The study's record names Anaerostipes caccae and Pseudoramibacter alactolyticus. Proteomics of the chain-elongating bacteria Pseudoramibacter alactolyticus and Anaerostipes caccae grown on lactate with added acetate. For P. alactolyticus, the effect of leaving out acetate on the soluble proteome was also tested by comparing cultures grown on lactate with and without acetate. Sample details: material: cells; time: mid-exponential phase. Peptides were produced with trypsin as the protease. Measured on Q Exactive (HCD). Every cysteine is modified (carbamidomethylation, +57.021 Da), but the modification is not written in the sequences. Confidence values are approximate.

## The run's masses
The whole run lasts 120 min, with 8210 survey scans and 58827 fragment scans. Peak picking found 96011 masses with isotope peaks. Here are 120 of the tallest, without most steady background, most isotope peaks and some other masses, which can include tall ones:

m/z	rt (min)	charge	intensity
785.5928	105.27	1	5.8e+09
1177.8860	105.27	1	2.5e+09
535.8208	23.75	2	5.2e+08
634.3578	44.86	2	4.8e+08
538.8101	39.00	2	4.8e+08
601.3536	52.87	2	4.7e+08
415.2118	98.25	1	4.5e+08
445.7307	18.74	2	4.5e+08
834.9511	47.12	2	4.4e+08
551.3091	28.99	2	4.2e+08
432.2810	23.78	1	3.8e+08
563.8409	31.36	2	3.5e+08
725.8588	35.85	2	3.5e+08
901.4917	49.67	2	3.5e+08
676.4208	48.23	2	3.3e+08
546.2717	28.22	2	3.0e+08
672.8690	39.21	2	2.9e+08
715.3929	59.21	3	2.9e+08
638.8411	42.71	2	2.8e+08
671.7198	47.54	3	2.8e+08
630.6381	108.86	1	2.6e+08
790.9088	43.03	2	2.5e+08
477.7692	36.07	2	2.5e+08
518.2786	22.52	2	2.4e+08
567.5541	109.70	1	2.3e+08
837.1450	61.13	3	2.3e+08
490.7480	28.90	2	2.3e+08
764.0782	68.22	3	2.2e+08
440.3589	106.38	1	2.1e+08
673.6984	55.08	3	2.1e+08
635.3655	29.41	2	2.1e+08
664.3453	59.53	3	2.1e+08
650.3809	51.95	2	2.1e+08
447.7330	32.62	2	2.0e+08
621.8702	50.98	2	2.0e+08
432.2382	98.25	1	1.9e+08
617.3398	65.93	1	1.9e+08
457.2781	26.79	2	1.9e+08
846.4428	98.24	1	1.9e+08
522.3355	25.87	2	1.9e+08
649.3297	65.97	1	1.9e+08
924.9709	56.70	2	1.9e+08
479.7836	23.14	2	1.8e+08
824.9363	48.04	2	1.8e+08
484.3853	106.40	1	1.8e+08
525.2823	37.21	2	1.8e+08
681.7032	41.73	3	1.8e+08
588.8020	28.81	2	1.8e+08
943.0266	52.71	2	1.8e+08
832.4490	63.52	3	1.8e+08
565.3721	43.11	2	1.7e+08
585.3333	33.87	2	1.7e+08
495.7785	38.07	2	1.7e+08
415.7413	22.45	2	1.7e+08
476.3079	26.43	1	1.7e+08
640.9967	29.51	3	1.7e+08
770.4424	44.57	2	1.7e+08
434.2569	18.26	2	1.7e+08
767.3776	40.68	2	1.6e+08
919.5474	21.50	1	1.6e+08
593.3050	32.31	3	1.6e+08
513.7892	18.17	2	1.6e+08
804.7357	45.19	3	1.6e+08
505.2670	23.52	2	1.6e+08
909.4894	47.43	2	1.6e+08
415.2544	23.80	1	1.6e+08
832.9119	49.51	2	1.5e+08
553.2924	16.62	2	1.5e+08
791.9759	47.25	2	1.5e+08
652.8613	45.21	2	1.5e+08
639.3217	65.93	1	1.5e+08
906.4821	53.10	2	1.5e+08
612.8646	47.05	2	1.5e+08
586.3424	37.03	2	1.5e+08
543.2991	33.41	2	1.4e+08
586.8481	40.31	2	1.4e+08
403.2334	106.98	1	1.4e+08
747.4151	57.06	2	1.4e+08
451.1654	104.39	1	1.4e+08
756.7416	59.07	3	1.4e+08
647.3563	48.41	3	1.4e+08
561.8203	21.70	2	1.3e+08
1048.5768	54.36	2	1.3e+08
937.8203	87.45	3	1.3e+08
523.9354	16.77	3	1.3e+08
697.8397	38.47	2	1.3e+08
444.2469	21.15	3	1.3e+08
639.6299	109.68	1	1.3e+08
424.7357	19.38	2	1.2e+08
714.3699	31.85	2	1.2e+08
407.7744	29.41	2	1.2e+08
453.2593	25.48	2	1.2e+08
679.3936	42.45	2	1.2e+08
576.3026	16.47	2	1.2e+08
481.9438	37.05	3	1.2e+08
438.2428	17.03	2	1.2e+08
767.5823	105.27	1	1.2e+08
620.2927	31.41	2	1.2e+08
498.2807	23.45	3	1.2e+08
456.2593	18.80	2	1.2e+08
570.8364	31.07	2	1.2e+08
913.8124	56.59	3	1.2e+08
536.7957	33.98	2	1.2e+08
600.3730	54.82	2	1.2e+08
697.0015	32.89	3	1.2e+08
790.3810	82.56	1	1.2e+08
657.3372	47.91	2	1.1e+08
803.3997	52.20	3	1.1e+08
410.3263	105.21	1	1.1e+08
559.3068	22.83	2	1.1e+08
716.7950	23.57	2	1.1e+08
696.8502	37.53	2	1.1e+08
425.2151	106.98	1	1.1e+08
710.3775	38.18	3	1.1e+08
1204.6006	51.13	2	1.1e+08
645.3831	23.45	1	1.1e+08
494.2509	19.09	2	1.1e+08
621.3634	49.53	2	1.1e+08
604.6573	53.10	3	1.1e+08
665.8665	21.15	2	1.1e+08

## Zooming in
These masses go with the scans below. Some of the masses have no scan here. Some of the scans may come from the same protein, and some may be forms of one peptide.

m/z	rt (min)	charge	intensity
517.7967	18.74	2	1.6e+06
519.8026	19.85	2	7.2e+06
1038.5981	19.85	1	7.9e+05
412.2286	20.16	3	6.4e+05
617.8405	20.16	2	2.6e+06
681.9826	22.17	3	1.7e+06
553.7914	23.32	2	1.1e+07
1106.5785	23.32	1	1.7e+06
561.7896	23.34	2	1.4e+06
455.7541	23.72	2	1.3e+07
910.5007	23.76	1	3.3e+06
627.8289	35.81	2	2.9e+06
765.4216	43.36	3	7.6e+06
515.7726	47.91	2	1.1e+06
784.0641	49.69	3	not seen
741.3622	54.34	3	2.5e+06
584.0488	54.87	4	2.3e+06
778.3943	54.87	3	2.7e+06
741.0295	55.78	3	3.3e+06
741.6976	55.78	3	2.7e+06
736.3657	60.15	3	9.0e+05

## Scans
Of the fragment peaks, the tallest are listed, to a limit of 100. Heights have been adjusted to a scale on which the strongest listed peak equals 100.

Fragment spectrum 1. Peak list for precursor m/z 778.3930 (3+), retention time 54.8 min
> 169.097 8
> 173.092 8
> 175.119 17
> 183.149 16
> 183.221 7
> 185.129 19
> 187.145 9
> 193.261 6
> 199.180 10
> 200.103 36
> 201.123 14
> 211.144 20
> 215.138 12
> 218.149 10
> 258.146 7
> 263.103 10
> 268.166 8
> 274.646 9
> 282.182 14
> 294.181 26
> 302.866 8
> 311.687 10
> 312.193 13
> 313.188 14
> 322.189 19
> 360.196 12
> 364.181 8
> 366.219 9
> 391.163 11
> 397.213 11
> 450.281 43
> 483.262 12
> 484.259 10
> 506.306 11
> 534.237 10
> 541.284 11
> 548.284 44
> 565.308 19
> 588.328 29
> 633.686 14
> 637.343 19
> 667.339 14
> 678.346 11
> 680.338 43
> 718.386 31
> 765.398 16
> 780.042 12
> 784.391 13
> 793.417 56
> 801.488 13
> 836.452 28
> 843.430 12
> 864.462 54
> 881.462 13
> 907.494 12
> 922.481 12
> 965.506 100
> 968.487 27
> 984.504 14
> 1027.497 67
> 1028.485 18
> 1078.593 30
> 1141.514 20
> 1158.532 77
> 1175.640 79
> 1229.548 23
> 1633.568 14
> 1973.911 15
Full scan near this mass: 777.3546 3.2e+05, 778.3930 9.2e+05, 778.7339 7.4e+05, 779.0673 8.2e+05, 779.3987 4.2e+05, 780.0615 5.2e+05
Marked peaks: [(450.281, "y3"), (565.308, "y4"), (680.338, "y5"), (793.417, "y6"), (397.213, "y6^2"), (864.462, "y7"), (965.506, "y8"), (483.262, "y8^2"), (1078.593, "y9"), (1175.640, "y10"), (588.328, "y10^2"), (506.306, "b4"), (637.343, "b5"), (765.398, "b6"), (1027.497, "b8"), (1158.532, "b9"), (548.284, "y4-17"), (274.646, "y4-17^2"), (1973.911, "y16-17"), (1141.514, "b9-17"), (173.092, "int. TA"), (183.149, "int. PL-28"), (185.129, "int. AI"), (187.145, "int. LT-28"), (211.144, "int. PL"), (215.138, "int. LT"), (263.103, "int. FD"), (294.181, "int. PLT-18"), (312.193, "int. PLT"), (391.163, "int. QFD")]
Peptide matches:
1) KLTYMQFDMPLTAIDDFRK - 0.99
Protein: GroES-like protein (ANACAC_00867, B0MBE0, Anaerostipes caccae)

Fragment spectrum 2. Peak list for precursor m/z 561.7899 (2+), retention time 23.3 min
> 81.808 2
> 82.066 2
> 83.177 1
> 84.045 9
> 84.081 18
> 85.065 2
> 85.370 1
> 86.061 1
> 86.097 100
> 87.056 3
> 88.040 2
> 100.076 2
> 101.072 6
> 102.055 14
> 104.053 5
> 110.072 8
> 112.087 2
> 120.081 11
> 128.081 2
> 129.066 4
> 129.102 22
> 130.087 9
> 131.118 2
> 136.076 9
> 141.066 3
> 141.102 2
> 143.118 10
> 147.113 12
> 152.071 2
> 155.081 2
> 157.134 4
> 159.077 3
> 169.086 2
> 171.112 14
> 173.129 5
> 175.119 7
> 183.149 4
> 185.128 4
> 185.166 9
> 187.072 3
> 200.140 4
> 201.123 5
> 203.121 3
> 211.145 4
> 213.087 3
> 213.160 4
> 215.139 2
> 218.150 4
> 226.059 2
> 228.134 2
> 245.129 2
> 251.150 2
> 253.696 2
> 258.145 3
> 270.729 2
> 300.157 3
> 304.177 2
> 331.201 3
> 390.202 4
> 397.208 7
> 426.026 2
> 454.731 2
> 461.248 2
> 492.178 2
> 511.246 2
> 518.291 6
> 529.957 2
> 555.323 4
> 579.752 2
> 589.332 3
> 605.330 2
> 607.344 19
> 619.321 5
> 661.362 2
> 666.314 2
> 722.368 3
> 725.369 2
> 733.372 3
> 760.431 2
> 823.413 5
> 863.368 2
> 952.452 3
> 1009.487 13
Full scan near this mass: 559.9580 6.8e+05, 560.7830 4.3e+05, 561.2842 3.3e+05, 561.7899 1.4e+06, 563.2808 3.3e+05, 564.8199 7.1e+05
Marked peaks: [(147.113, "y1"), (218.150, "y2"), (607.344, "y5"), (304.177, "y5^2"), (722.368, "y6"), (823.413, "y7"), (952.452, "y8"), (1009.487, "y9"), (171.112, "b2"), (300.157, "b3"), (129.102, "y1-18"), (130.087, "y1-17"), (200.140, "y2-18"), (201.123, "y2-17"), (143.118, "a2"), (159.077, "int. GE-28"), (187.072, "int. GE"), (390.202, "int. P[Oxidation]LY"), (84.045, "immonium E-18"), (84.081, "immonium K-17"), (86.097, "immonium L/I"), (88.040, "immonium D"), (102.055, "immonium E"), (136.076, "immonium Y")]
Peptide matches:
1) LGETDP[Oxidation]LYAK - 0.35
Protein: GroES-like protein (ANACAC_00867, B0MBE0, Anaerostipes caccae), if the peptide is right

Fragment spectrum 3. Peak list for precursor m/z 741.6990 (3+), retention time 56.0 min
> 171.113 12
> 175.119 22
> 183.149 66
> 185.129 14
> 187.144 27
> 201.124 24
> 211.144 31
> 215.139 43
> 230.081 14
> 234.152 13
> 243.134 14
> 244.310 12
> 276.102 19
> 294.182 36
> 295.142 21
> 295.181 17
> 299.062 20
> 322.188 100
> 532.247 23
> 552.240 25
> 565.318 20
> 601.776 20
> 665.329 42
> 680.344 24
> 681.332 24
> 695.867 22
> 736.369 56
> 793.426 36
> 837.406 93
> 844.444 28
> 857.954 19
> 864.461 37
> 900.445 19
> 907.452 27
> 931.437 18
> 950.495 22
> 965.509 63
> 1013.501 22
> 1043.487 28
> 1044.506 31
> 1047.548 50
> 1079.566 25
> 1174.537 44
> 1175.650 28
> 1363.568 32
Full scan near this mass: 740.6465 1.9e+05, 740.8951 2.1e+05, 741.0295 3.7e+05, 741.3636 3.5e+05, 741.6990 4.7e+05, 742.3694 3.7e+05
Marked peaks: [(175.119, "y1"), (322.188, "y2"), (552.240, "y4"), (665.329, "y5"), (736.369, "y6"), (837.406, "y7"), (950.495, "y8"), (1047.548, "y9"), (1043.487, "b8"), (1174.537, "b9"), (864.461, "b7-64")]
Peptide matches:
1) KLTYM[Oxidation]QFDMPLTAIDDFR at M+2 - 0.98
Protein: GroES-like protein (ANACAC_00867, B0MBE0, Anaerostipes caccae)

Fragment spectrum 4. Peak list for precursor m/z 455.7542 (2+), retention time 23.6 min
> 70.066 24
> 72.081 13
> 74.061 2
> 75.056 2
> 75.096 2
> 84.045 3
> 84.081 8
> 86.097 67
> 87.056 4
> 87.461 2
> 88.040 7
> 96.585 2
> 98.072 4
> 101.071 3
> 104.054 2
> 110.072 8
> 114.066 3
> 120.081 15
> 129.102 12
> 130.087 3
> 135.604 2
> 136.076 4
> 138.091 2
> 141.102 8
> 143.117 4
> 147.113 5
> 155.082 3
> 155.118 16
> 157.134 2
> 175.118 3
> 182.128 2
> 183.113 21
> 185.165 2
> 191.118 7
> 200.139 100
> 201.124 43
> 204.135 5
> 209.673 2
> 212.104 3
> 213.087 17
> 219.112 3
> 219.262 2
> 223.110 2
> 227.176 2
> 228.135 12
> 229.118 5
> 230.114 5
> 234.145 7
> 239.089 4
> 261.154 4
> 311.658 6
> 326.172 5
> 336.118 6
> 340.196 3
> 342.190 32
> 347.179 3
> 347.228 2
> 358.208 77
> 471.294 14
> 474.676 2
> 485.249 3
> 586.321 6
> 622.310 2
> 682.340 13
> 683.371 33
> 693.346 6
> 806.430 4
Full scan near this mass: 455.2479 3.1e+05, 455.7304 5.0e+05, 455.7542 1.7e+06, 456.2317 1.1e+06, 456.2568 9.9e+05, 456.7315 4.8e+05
Marked peaks: [(147.113, "y1"), (204.135, "y2"), (261.154, "y3"), (358.208, "y4"), (471.294, "y5"), (586.321, "y6"), (683.371, "y7"), (342.190, "y7^2"), (228.135, "b2"), (129.102, "y1-18"), (130.087, "y1-17"), (340.196, "y4-18"), (87.056, "a1"), (200.139, "a2"), (155.082, "int. PG"), (201.124, "int. DI-28"), (212.104, "int. PGG"), (213.087, "int. PD"), (229.118, "int. DI"), (326.172, "int. LPD"), (70.066, "immonium P"), (84.081, "immonium K-17"), (86.097, "immonium L/I"), (88.040, "immonium D")]
Peptide matches:
1) NLPDIPGGK - 0.99
Protein: GroES-like protein (ANACAC_00867, B0MBE0, Anaerostipes caccae)

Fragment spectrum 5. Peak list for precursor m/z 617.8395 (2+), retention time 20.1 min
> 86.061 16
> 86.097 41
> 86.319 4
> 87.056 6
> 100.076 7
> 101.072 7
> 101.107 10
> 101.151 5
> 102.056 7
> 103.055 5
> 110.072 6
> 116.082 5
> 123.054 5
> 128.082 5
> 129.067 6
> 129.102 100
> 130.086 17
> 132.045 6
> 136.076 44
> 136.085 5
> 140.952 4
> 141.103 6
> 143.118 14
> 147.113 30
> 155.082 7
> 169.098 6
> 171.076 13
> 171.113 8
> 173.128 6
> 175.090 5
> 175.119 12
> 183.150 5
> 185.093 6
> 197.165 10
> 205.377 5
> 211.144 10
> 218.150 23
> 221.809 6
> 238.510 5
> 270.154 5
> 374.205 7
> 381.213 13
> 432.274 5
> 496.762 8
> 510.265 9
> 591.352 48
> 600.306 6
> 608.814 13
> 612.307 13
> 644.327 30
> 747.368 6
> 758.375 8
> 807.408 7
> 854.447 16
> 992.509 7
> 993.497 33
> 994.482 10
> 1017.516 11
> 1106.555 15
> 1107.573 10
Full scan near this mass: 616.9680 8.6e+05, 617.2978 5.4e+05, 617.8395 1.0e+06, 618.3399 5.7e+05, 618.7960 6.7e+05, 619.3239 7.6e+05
Marked peaks: [(147.113, "y1"), (218.150, "y2"), (381.213, "y3"), (591.352, "y5"), (993.497, "y9"), (1106.555, "y10"), (644.327, "b6"), (854.447, "b8"), (1017.516, "b9"), (129.102, "y1-18"), (130.086, "y1-17"), (101.107, "a1"), (143.118, "int. LG-28"), (171.113, "int. LG"), (183.150, "int. PL-28"), (211.144, "int. PL"), (374.205, "int. PLY"), (86.097, "immonium L/I"), (102.056, "immonium E"), (136.076, "immonium Y")]
Peptide matches:
1) KLGETDPLYAK - 0.99
Protein: GroES-like protein (ANACAC_00867, B0MBE0, Anaerostipes caccae)

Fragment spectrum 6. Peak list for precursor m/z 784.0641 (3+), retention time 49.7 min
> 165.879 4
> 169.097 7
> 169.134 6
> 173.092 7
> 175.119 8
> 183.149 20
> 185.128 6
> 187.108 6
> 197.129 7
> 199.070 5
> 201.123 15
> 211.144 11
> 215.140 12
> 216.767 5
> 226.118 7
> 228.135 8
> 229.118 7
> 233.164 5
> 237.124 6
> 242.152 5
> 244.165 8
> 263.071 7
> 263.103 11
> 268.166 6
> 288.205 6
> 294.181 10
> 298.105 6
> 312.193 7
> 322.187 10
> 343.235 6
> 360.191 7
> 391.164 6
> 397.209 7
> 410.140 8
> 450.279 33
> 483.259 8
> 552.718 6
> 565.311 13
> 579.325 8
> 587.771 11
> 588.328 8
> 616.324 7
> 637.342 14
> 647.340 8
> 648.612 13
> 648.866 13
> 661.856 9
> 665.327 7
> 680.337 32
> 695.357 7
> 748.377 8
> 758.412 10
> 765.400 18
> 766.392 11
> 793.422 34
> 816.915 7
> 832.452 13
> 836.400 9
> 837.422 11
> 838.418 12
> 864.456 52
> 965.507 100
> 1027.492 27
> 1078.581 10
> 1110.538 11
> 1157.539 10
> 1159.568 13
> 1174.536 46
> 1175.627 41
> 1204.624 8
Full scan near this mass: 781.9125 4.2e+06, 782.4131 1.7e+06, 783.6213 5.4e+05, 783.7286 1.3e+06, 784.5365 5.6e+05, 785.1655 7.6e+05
Marked peaks: [(450.279, "y3"), (565.311, "y4"), (680.337, "y5"), (793.422, "y6"), (397.209, "y6^2"), (864.456, "y7"), (965.507, "y8"), (483.259, "y8^2"), (1078.581, "y9"), (1175.627, "y10"), (588.328, "y10^2"), (343.235, "b3"), (637.342, "b5"), (765.400, "b6"), (1027.492, "b8"), (1174.536, "b9"), (587.771, "b9^2"), (579.325, "y10-18^2"), (748.377, "b6-17"), (1110.538, "b9-64"), (173.092, "int. TA"), (183.149, "int. PL-28"), (185.128, "int. AI"), (197.129, "int. LT-18"), (201.123, "int. ID-28"), (211.144, "int. PL"), (215.140, "int. LT"), (229.118, "int. ID"), (263.071, "int. DM[Oxidation]"), (263.103, "int. FD"), (294.181, "int. PLT-18"), (312.193, "int. PLT"), (391.164, "int. QFD"), (410.140, "int. FDM[Oxidation]")]
Peptide matches:
1) KLTYMQFDM[Oxidation]PLTAIDDFRK at M+1 - 0.99
Protein: GroES-like protein (ANACAC_00867, B0MBE0, Anaerostipes caccae)

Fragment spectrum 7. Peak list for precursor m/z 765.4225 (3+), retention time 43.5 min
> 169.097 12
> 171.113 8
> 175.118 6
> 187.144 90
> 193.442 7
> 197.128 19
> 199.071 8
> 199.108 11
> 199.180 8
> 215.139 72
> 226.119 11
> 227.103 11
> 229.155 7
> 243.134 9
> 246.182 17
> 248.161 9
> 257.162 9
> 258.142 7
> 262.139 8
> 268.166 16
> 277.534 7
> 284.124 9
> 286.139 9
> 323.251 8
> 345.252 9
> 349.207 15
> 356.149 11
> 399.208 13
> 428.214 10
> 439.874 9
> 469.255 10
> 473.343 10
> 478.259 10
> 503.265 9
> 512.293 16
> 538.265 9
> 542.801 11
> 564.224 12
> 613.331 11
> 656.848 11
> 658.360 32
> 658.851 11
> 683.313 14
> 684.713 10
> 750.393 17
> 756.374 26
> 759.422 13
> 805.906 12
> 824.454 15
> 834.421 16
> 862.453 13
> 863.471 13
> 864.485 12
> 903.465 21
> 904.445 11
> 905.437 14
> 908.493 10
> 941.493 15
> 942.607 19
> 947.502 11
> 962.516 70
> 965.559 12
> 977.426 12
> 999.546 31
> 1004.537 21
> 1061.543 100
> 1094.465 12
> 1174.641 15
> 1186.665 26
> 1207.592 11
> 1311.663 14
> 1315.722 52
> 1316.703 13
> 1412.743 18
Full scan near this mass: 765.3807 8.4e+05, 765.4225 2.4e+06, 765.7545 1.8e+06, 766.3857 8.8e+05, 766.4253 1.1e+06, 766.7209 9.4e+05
Marked peaks: [(248.161, "y2"), (349.207, "y3"), (478.259, "y4"), (834.421, "y8"), (947.502, "y9"), (1004.537, "y10"), (1061.543, "y11"), (1174.641, "y12"), (1412.743, "y14"), (962.516, "y19^2"), (684.713, "y20^3"), (243.134, "b2"), (864.485, "b8-18"), (965.559, "b9-18"), (215.139, "a2"), (759.422, "p-18^3"), (268.166, "int. PAV"), (286.139, "int. GID"), (399.208, "int. PAVM"), (512.293, "int. PAVMI")]
Peptide matches:
1) EIKPAVMITHIGGIDAVAETTK - 0.99
Protein: GroES-like protein (ANACAC_00867, B0MBE0, Anaerostipes caccae)

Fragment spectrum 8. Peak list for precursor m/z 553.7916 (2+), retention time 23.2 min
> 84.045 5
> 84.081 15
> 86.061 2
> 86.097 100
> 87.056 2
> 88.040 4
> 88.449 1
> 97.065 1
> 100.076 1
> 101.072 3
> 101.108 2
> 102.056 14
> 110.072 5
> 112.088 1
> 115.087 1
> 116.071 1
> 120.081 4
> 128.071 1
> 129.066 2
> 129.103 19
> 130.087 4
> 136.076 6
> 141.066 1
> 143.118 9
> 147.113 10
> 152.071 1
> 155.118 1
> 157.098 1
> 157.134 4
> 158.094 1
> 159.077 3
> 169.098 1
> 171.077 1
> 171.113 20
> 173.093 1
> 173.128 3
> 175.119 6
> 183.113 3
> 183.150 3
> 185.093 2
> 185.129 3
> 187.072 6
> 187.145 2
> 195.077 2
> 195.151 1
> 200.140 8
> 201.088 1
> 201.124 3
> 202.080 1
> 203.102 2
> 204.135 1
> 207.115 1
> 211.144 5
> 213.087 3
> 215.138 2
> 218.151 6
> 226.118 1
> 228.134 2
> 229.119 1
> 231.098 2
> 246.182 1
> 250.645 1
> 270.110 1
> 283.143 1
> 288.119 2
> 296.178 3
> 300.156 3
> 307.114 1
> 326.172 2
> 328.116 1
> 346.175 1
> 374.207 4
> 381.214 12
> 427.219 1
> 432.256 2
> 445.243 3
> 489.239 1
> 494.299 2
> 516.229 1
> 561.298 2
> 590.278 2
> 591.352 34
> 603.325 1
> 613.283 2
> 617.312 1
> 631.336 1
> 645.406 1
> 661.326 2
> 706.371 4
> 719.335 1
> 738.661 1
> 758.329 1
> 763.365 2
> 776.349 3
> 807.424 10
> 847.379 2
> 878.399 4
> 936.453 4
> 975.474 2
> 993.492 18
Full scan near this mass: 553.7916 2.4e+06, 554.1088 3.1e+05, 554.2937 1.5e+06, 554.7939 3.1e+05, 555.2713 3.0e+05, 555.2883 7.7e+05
Compared with scan 5, the neutral mass is about 128.10 Da lighter. Shared peaks include scan 5's y1, y2, y3, y5 and y9. Moved by the same mass: scan 5's b6 to 516.229 (b5 here).
Marked peaks: [(147.113, "y1"), (218.151, "y2"), (381.214, "y3"), (494.299, "y4"), (591.352, "y5"), (296.178, "y5^2"), (706.371, "y6"), (807.424, "y7"), (993.492, "y9"), (171.113, "b2"), (300.156, "b3"), (516.229, "b5"), (613.283, "b6"), (129.103, "y1-18"), (130.087, "y1-17"), (200.140, "y2-18"), (201.124, "y2-17"), (975.474, "y9-18"), (143.118, "a2"), (159.077, "int. GE-28"), (183.150, "int. PL-28"), (185.093, "int. DP-28"), (187.072, "int. GE"), (203.102, "int. ET-28"), (211.144, "int. PL"), (213.087, "int. DP"), (231.098, "int. ET"), (270.110, "int. GET-18"), (288.119, "int. GET"), (326.172, "int. DPL"), (374.207, "int. PLY"), (427.219, "int. TDPL"), (445.243, "int. PLYA"), (84.045, "immonium E-18"), (84.081, "immonium K-17"), (86.097, "immonium L/I"), (88.040, "immonium D"), (101.108, "immonium K"), (102.056, "immonium E"), (136.076, "immonium Y")]
Peptide matches:
1) LGETDPLYAK - 0.99
Protein: GroES-like protein (ANACAC_00867, B0MBE0, Anaerostipes caccae)

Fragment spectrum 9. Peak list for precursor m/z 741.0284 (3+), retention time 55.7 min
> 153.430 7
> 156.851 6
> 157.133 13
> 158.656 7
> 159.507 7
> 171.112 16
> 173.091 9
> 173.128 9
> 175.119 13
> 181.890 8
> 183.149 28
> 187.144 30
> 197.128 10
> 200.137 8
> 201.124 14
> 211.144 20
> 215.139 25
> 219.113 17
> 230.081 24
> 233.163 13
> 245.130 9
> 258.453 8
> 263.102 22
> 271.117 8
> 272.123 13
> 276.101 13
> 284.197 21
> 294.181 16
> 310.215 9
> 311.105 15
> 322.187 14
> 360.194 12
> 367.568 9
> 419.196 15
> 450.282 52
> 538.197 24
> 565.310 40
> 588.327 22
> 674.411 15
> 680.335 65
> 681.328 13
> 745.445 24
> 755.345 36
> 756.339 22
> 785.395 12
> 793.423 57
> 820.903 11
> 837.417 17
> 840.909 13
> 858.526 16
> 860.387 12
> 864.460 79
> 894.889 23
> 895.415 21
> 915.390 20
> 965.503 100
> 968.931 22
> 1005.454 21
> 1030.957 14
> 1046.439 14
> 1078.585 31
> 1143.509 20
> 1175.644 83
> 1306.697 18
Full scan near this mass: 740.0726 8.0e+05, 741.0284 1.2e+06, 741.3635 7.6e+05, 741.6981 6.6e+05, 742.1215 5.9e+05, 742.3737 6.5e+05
Against scan 1, the neutral mass is about 112.09 Da lighter. The peaks in common include scan 1's y4, y5, y6, y7, y8, y9, y10 and y10^2. Shifted by that mass: that scan's b8 to 915.390 (b7 here), b9 to 1046.439 (b8 here).
Marked peaks: [(450.282, "y3"), (565.310, "y4"), (680.335, "y5"), (793.423, "y6"), (864.460, "y7"), (965.503, "y8"), (1078.585, "y9"), (1175.644, "y10"), (588.327, "y10^2"), (1306.697, "y11"), (215.139, "b2"), (915.390, "b7"), (1046.439, "b8"), (197.128, "b2-18"), (360.194, "b3-18"), (187.144, "a2"), (173.091, "int. TA"), (183.149, "int. PL-28"), (211.144, "int. PL"), (263.102, "int. FD"), (276.101, "int. M[Oxidation]Q"), (311.105, "int. YM[Oxidation]"), (538.197, "int. M[Oxidation]QFD")]
Peptide matches:
1) LTYM[Oxidation]QFDMPLTAIDDFRK - 0.95
Protein: GroES-like protein (ANACAC_00867, B0MBE0, Anaerostipes caccae)

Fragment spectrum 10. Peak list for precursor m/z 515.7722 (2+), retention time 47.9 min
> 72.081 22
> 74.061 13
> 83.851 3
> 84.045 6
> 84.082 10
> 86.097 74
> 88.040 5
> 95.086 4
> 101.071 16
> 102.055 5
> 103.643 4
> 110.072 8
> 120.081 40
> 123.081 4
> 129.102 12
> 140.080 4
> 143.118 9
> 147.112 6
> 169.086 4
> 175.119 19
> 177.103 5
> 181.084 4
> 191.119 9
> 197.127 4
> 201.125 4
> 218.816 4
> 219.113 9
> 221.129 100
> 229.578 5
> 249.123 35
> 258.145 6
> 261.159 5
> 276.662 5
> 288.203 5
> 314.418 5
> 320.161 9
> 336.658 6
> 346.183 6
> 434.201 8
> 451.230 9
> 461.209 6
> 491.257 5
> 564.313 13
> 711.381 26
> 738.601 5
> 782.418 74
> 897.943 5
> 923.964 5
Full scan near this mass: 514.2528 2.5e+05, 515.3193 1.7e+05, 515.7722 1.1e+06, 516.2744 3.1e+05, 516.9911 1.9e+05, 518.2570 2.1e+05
Marked peaks: [(175.119, "y1"), (451.230, "y3"), (564.313, "y4"), (711.381, "y5"), (782.418, "y6"), (249.123, "b2"), (320.161, "b3"), (434.201, "y3-17"), (74.061, "a1"), (221.129, "a2"), (191.119, "int. FA-28"), (219.113, "int. FA"), (261.159, "int. FI"), (84.045, "immonium E-18"), (86.097, "immonium L/I"), (102.055, "immonium E"), (120.081, "immonium F")]
Peptide matches:
1) TFAFIFER - 0.99
Protein: MmcQ/YjbR family DNA-binding protein (ANACAC_02465, B0MFD0, Anaerostipes caccae)

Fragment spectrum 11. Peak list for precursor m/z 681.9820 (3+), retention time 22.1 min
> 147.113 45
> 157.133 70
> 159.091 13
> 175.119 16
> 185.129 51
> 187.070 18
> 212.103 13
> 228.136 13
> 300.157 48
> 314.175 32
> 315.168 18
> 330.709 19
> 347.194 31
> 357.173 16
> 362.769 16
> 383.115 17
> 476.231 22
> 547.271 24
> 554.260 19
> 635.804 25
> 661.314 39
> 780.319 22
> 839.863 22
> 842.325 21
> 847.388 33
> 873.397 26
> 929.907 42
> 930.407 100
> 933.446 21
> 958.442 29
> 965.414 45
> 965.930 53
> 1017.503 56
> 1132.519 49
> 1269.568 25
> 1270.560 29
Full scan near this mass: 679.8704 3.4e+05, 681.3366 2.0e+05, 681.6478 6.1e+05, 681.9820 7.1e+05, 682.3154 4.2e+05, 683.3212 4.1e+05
Marked peaks: [(147.113, "y1"), (347.194, "y3"), (476.231, "y4"), (547.271, "y5"), (661.314, "y6"), (847.388, "y7"), (1017.503, "y9"), (1132.519, "y10"), (1269.568, "y11"), (929.907, "y16^2"), (965.414, "y17^2"), (185.129, "b2"), (300.157, "b3"), (839.863, "b15-18^2"), (157.133, "a2"), (187.070, "int. AD"), (159.091, "immonium W"), (930.407, "y16^2 M+1")]
Peptide matches:
1) LADACDKHN[Deamidated]GLWNAEAEK at M+1 - 0.90
Protein: GroES-like protein (ANACAC_00867, B0MBE0, Anaerostipes caccae)

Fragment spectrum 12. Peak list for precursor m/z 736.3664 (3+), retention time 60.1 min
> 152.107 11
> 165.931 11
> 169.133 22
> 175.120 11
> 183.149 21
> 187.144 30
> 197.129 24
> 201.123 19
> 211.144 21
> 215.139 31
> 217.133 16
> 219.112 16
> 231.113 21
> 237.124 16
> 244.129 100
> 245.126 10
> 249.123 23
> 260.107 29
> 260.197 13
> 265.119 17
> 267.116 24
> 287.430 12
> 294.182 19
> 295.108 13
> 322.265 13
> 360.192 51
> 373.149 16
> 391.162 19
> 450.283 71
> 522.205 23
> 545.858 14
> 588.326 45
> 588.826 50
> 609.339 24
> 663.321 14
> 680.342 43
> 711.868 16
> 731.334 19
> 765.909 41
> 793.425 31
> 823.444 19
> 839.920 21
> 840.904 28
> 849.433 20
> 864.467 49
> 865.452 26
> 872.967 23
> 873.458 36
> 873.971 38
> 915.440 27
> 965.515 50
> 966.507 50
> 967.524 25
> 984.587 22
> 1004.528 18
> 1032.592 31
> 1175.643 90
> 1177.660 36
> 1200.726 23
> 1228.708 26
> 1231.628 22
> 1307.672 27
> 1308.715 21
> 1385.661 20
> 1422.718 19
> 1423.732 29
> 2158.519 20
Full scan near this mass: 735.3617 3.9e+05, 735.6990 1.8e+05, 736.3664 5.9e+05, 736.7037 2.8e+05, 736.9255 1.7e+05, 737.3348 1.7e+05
Marked peaks: [(450.283, "y3"), (680.342, "y5"), (793.425, "y6"), (864.467, "y7"), (965.515, "y8"), (1175.643, "y10"), (588.326, "y10^2"), (215.139, "b2"), (217.133, "y3-17^2"), (663.321, "y5-17"), (839.920, "y14-18^2"), (197.129, "b2-18"), (360.192, "b3-18"), (187.144, "a2"), (391.162, "int. QFD"), (522.205, "int. MQFD"), (588.826, "y10^2 M+1")]
Peptide matches:
1) LTYMQFDMPLTAIDDFRK at M+2 - 0.90
Protein: GroES-like protein (ANACAC_00867, B0MBE0, Anaerostipes caccae)

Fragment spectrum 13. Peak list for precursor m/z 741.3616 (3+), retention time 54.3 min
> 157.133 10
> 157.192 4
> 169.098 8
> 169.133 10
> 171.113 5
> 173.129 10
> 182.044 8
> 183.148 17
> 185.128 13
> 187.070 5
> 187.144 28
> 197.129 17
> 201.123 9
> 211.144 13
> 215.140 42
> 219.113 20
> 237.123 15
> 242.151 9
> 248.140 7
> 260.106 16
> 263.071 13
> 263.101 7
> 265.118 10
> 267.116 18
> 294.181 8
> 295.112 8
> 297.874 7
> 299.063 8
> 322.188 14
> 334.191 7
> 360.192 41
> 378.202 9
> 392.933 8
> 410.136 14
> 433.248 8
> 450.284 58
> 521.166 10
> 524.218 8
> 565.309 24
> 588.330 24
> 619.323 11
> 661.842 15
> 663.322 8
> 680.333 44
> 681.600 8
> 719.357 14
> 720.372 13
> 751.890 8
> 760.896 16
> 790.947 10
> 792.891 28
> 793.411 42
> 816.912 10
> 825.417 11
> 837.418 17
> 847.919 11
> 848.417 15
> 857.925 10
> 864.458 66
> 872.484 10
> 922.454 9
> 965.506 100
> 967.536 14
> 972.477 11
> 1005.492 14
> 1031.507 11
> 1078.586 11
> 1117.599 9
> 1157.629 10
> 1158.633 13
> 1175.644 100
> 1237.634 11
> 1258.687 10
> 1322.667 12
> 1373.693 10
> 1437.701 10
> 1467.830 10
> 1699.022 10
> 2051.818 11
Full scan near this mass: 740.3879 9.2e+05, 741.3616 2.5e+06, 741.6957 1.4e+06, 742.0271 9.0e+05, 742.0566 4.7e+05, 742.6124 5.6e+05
Marked peaks: [(450.284, "y3"), (565.309, "y4"), (680.333, "y5"), (793.411, "y6"), (864.458, "y7"), (965.506, "y8"), (1078.586, "y9"), (1175.644, "y10"), (588.330, "y10^2"), (1322.667, "y11"), (661.842, "y11^2"), (1437.701, "y12"), (719.357, "y12^2"), (792.891, "y13^2"), (922.454, "y15^2"), (215.140, "b2"), (378.202, "b3"), (1157.629, "y10-18"), (1158.633, "y10-17"), (1258.687, "y11-64"), (760.896, "y13-64^2"), (847.919, "y14-18^2"), (848.417, "y14-17^2"), (197.129, "b2-18"), (360.192, "b3-18"), (187.144, "a2"), (157.133, "int. AI-28"), (183.148, "int. PL-28"), (185.128, "int. AI"), (211.144, "int. PL"), (237.123, "int. TY-28"), (260.106, "int. MQ"), (263.071, "int. DM[Oxidation]"), (263.101, "int. FD"), (265.118, "int. TY"), (267.116, "int. YM-28"), (295.112, "int. YM"), (410.136, "int. FDM[Oxidation]"), (524.218, "int. TYMQ")]
Peptide matches:
1) LTYMQFDM[Oxidation]PLTAIDDFRK at M+1 - 0.99
Protein: GroES-like protein (ANACAC_00867, B0MBE0, Anaerostipes caccae)

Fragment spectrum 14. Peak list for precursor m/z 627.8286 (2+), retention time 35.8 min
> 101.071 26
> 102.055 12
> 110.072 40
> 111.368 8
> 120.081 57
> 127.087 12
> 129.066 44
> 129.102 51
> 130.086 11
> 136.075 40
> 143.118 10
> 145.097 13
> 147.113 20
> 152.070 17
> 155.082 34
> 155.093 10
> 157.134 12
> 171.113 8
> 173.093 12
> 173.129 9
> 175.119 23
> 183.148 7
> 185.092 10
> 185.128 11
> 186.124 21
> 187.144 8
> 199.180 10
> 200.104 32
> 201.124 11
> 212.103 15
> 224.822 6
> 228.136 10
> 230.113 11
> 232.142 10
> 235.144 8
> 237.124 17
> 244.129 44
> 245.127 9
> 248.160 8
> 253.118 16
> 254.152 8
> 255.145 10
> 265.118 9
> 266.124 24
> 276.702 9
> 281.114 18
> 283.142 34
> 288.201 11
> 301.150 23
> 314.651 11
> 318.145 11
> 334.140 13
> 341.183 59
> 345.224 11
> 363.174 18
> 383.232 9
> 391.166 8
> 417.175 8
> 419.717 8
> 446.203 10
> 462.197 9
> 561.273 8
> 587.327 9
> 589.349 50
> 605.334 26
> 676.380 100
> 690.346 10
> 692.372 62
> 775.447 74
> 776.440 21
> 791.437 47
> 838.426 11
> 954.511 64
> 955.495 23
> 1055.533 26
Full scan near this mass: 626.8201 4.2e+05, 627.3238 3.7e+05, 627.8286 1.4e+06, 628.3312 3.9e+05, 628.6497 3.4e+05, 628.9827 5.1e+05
Marked peaks: [(175.119, "y1"), (288.201, "y2"), (791.437, "y7"), (954.511, "y8"), (244.129, "b2"), (301.150, "b3"), (283.142, "b3-18"), (446.203, "b4-18"), (334.140, "int. FAD"), (120.081, "immonium F"), (136.075, "immonium Y")]
Peptide matches:
1) KDGYGFADLLR - 0.98
Protein: tRNA-2-methylthio-N(6)-dimethylallyladenosine synthase (miaB, E6MFU1, Pseudoramibacter alactolyticus)

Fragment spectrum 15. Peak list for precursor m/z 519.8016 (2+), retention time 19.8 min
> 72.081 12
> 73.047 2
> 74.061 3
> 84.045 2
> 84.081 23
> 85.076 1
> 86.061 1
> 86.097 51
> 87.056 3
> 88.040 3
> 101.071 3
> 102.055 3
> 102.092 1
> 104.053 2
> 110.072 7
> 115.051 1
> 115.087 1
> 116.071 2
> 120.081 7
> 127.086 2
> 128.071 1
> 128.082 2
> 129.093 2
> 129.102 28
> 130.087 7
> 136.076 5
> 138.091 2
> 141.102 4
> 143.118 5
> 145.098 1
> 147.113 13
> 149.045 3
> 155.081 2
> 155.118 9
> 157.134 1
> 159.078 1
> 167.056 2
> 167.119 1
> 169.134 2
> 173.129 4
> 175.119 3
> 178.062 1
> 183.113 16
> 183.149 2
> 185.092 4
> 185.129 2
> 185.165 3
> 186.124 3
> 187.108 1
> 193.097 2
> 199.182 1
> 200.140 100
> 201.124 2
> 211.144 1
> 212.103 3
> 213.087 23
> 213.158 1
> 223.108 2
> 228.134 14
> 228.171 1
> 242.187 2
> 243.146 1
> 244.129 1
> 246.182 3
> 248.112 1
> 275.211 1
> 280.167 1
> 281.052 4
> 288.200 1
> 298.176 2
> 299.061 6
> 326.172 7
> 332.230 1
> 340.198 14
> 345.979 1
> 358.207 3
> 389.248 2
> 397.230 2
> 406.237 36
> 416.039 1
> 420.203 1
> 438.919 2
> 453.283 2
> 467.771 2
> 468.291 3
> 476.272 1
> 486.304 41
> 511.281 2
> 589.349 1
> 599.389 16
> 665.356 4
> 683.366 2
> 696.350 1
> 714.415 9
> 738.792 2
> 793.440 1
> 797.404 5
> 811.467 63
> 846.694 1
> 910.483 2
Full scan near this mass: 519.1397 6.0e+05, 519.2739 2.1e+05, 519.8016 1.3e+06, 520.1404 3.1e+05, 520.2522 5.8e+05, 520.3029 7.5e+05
Relative to scan 4, the neutral mass is about 128.09 Da heavier. The peaks in common include scan 4's b2 and y1. Moved by the same mass: scan 4's y2 to 332.230 (y3 here), y3 to 389.248 (y4 here), y4 to 486.304 (y5 here), y5 to 599.389 (y6 here), y6 to 714.415 (y7 here).
Marked peaks: [(147.113, "y1"), (275.211, "y2"), (332.230, "y3"), (389.248, "y4"), (486.304, "y5"), (599.389, "y6"), (714.415, "y7"), (811.467, "y8"), (406.237, "y8^2"), (228.134, "b2"), (129.102, "y1-18"), (130.087, "y1-17"), (397.230, "y8-18^2"), (87.056, "a1"), (200.140, "a2"), (115.051, "int. GG"), (127.086, "int. PG-28"), (155.081, "int. PG"), (183.149, "int. LP-28"), (185.092, "int. PD-28"), (186.124, "int. GK"), (211.144, "int. LP"), (212.103, "int. PGG"), (213.087, "int. PD"), (243.146, "int. GGK"), (326.172, "int. LPD"), (340.198, "int. PGGK"), (84.081, "immonium K-17"), (86.097, "immonium L/I"), (88.040, "immonium D")]
Peptide matches:
1) NLPDIPGGKK - 0.99
Protein: GroES-like protein (ANACAC_00867, B0MBE0, Anaerostipes caccae)

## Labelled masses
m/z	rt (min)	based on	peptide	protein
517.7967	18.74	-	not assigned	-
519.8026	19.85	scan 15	NLPDIPGGKK	GroES-like protein (B0MBE0)
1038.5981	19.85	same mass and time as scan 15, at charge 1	NLPDIPGGKK	GroES-like protein (B0MBE0)
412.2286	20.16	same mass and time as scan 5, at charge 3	KLGETDPLYAK	GroES-like protein (B0MBE0)
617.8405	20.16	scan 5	KLGETDPLYAK	GroES-like protein (B0MBE0)
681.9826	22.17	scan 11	LADACDKHN[Deamidated]GLWNAEAEK at M+1	GroES-like protein (B0MBE0)
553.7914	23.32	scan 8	LGETDPLYAK	GroES-like protein (B0MBE0)
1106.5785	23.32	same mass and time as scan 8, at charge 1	LGETDPLYAK	GroES-like protein (B0MBE0)
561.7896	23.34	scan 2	LGETDP[Oxidation]LYAK (only a guess)	GroES-like protein (B0MBE0), if the peptide is right
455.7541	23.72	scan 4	NLPDIPGGK	GroES-like protein (B0MBE0)
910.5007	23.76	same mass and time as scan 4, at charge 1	NLPDIPGGK	GroES-like protein (B0MBE0)
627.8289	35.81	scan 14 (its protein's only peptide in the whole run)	KDGYGFADLLR	miaB (rests on one peptide)
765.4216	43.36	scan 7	EIKPAVMITHIGGIDAVAETTK	GroES-like protein (B0MBE0)
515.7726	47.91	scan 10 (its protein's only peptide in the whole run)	TFAFIFER	MmcQ/YjbR family DNA-binding protein (B0MFD0) (rests on one peptide)
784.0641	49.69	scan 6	KLTYMQFDM[Oxidation]PLTAIDDFRK at M+1	GroES-like protein (B0MBE0)
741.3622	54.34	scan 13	LTYMQFDM[Oxidation]PLTAIDDFRK at M+1	GroES-like protein (B0MBE0)
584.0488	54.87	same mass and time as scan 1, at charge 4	KLTYMQFDMPLTAIDDFRK	GroES-like protein (B0MBE0)
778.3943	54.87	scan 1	KLTYMQFDMPLTAIDDFRK	GroES-like protein (B0MBE0)
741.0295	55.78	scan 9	LTYM[Oxidation]QFDMPLTAIDDFRK	GroES-like protein (B0MBE0)
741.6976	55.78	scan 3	KLTYM[Oxidation]QFDMPLTAIDDFR at M+2	GroES-like protein (B0MBE0)
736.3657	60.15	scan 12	LTYMQFDMPLTAIDDFRK at M+2	GroES-like protein (B0MBE0)

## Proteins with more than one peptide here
- Scans 1, 3, 4, 5, 6, 7, 8, 9, 11, 12, 13 and 15: 9 peptides of GroES-like protein (ANACAC_00867, B0MBE0, Anaerostipes caccae). These scans cover residues 343-420 of its 428 residues. Scan 2 may belong here too.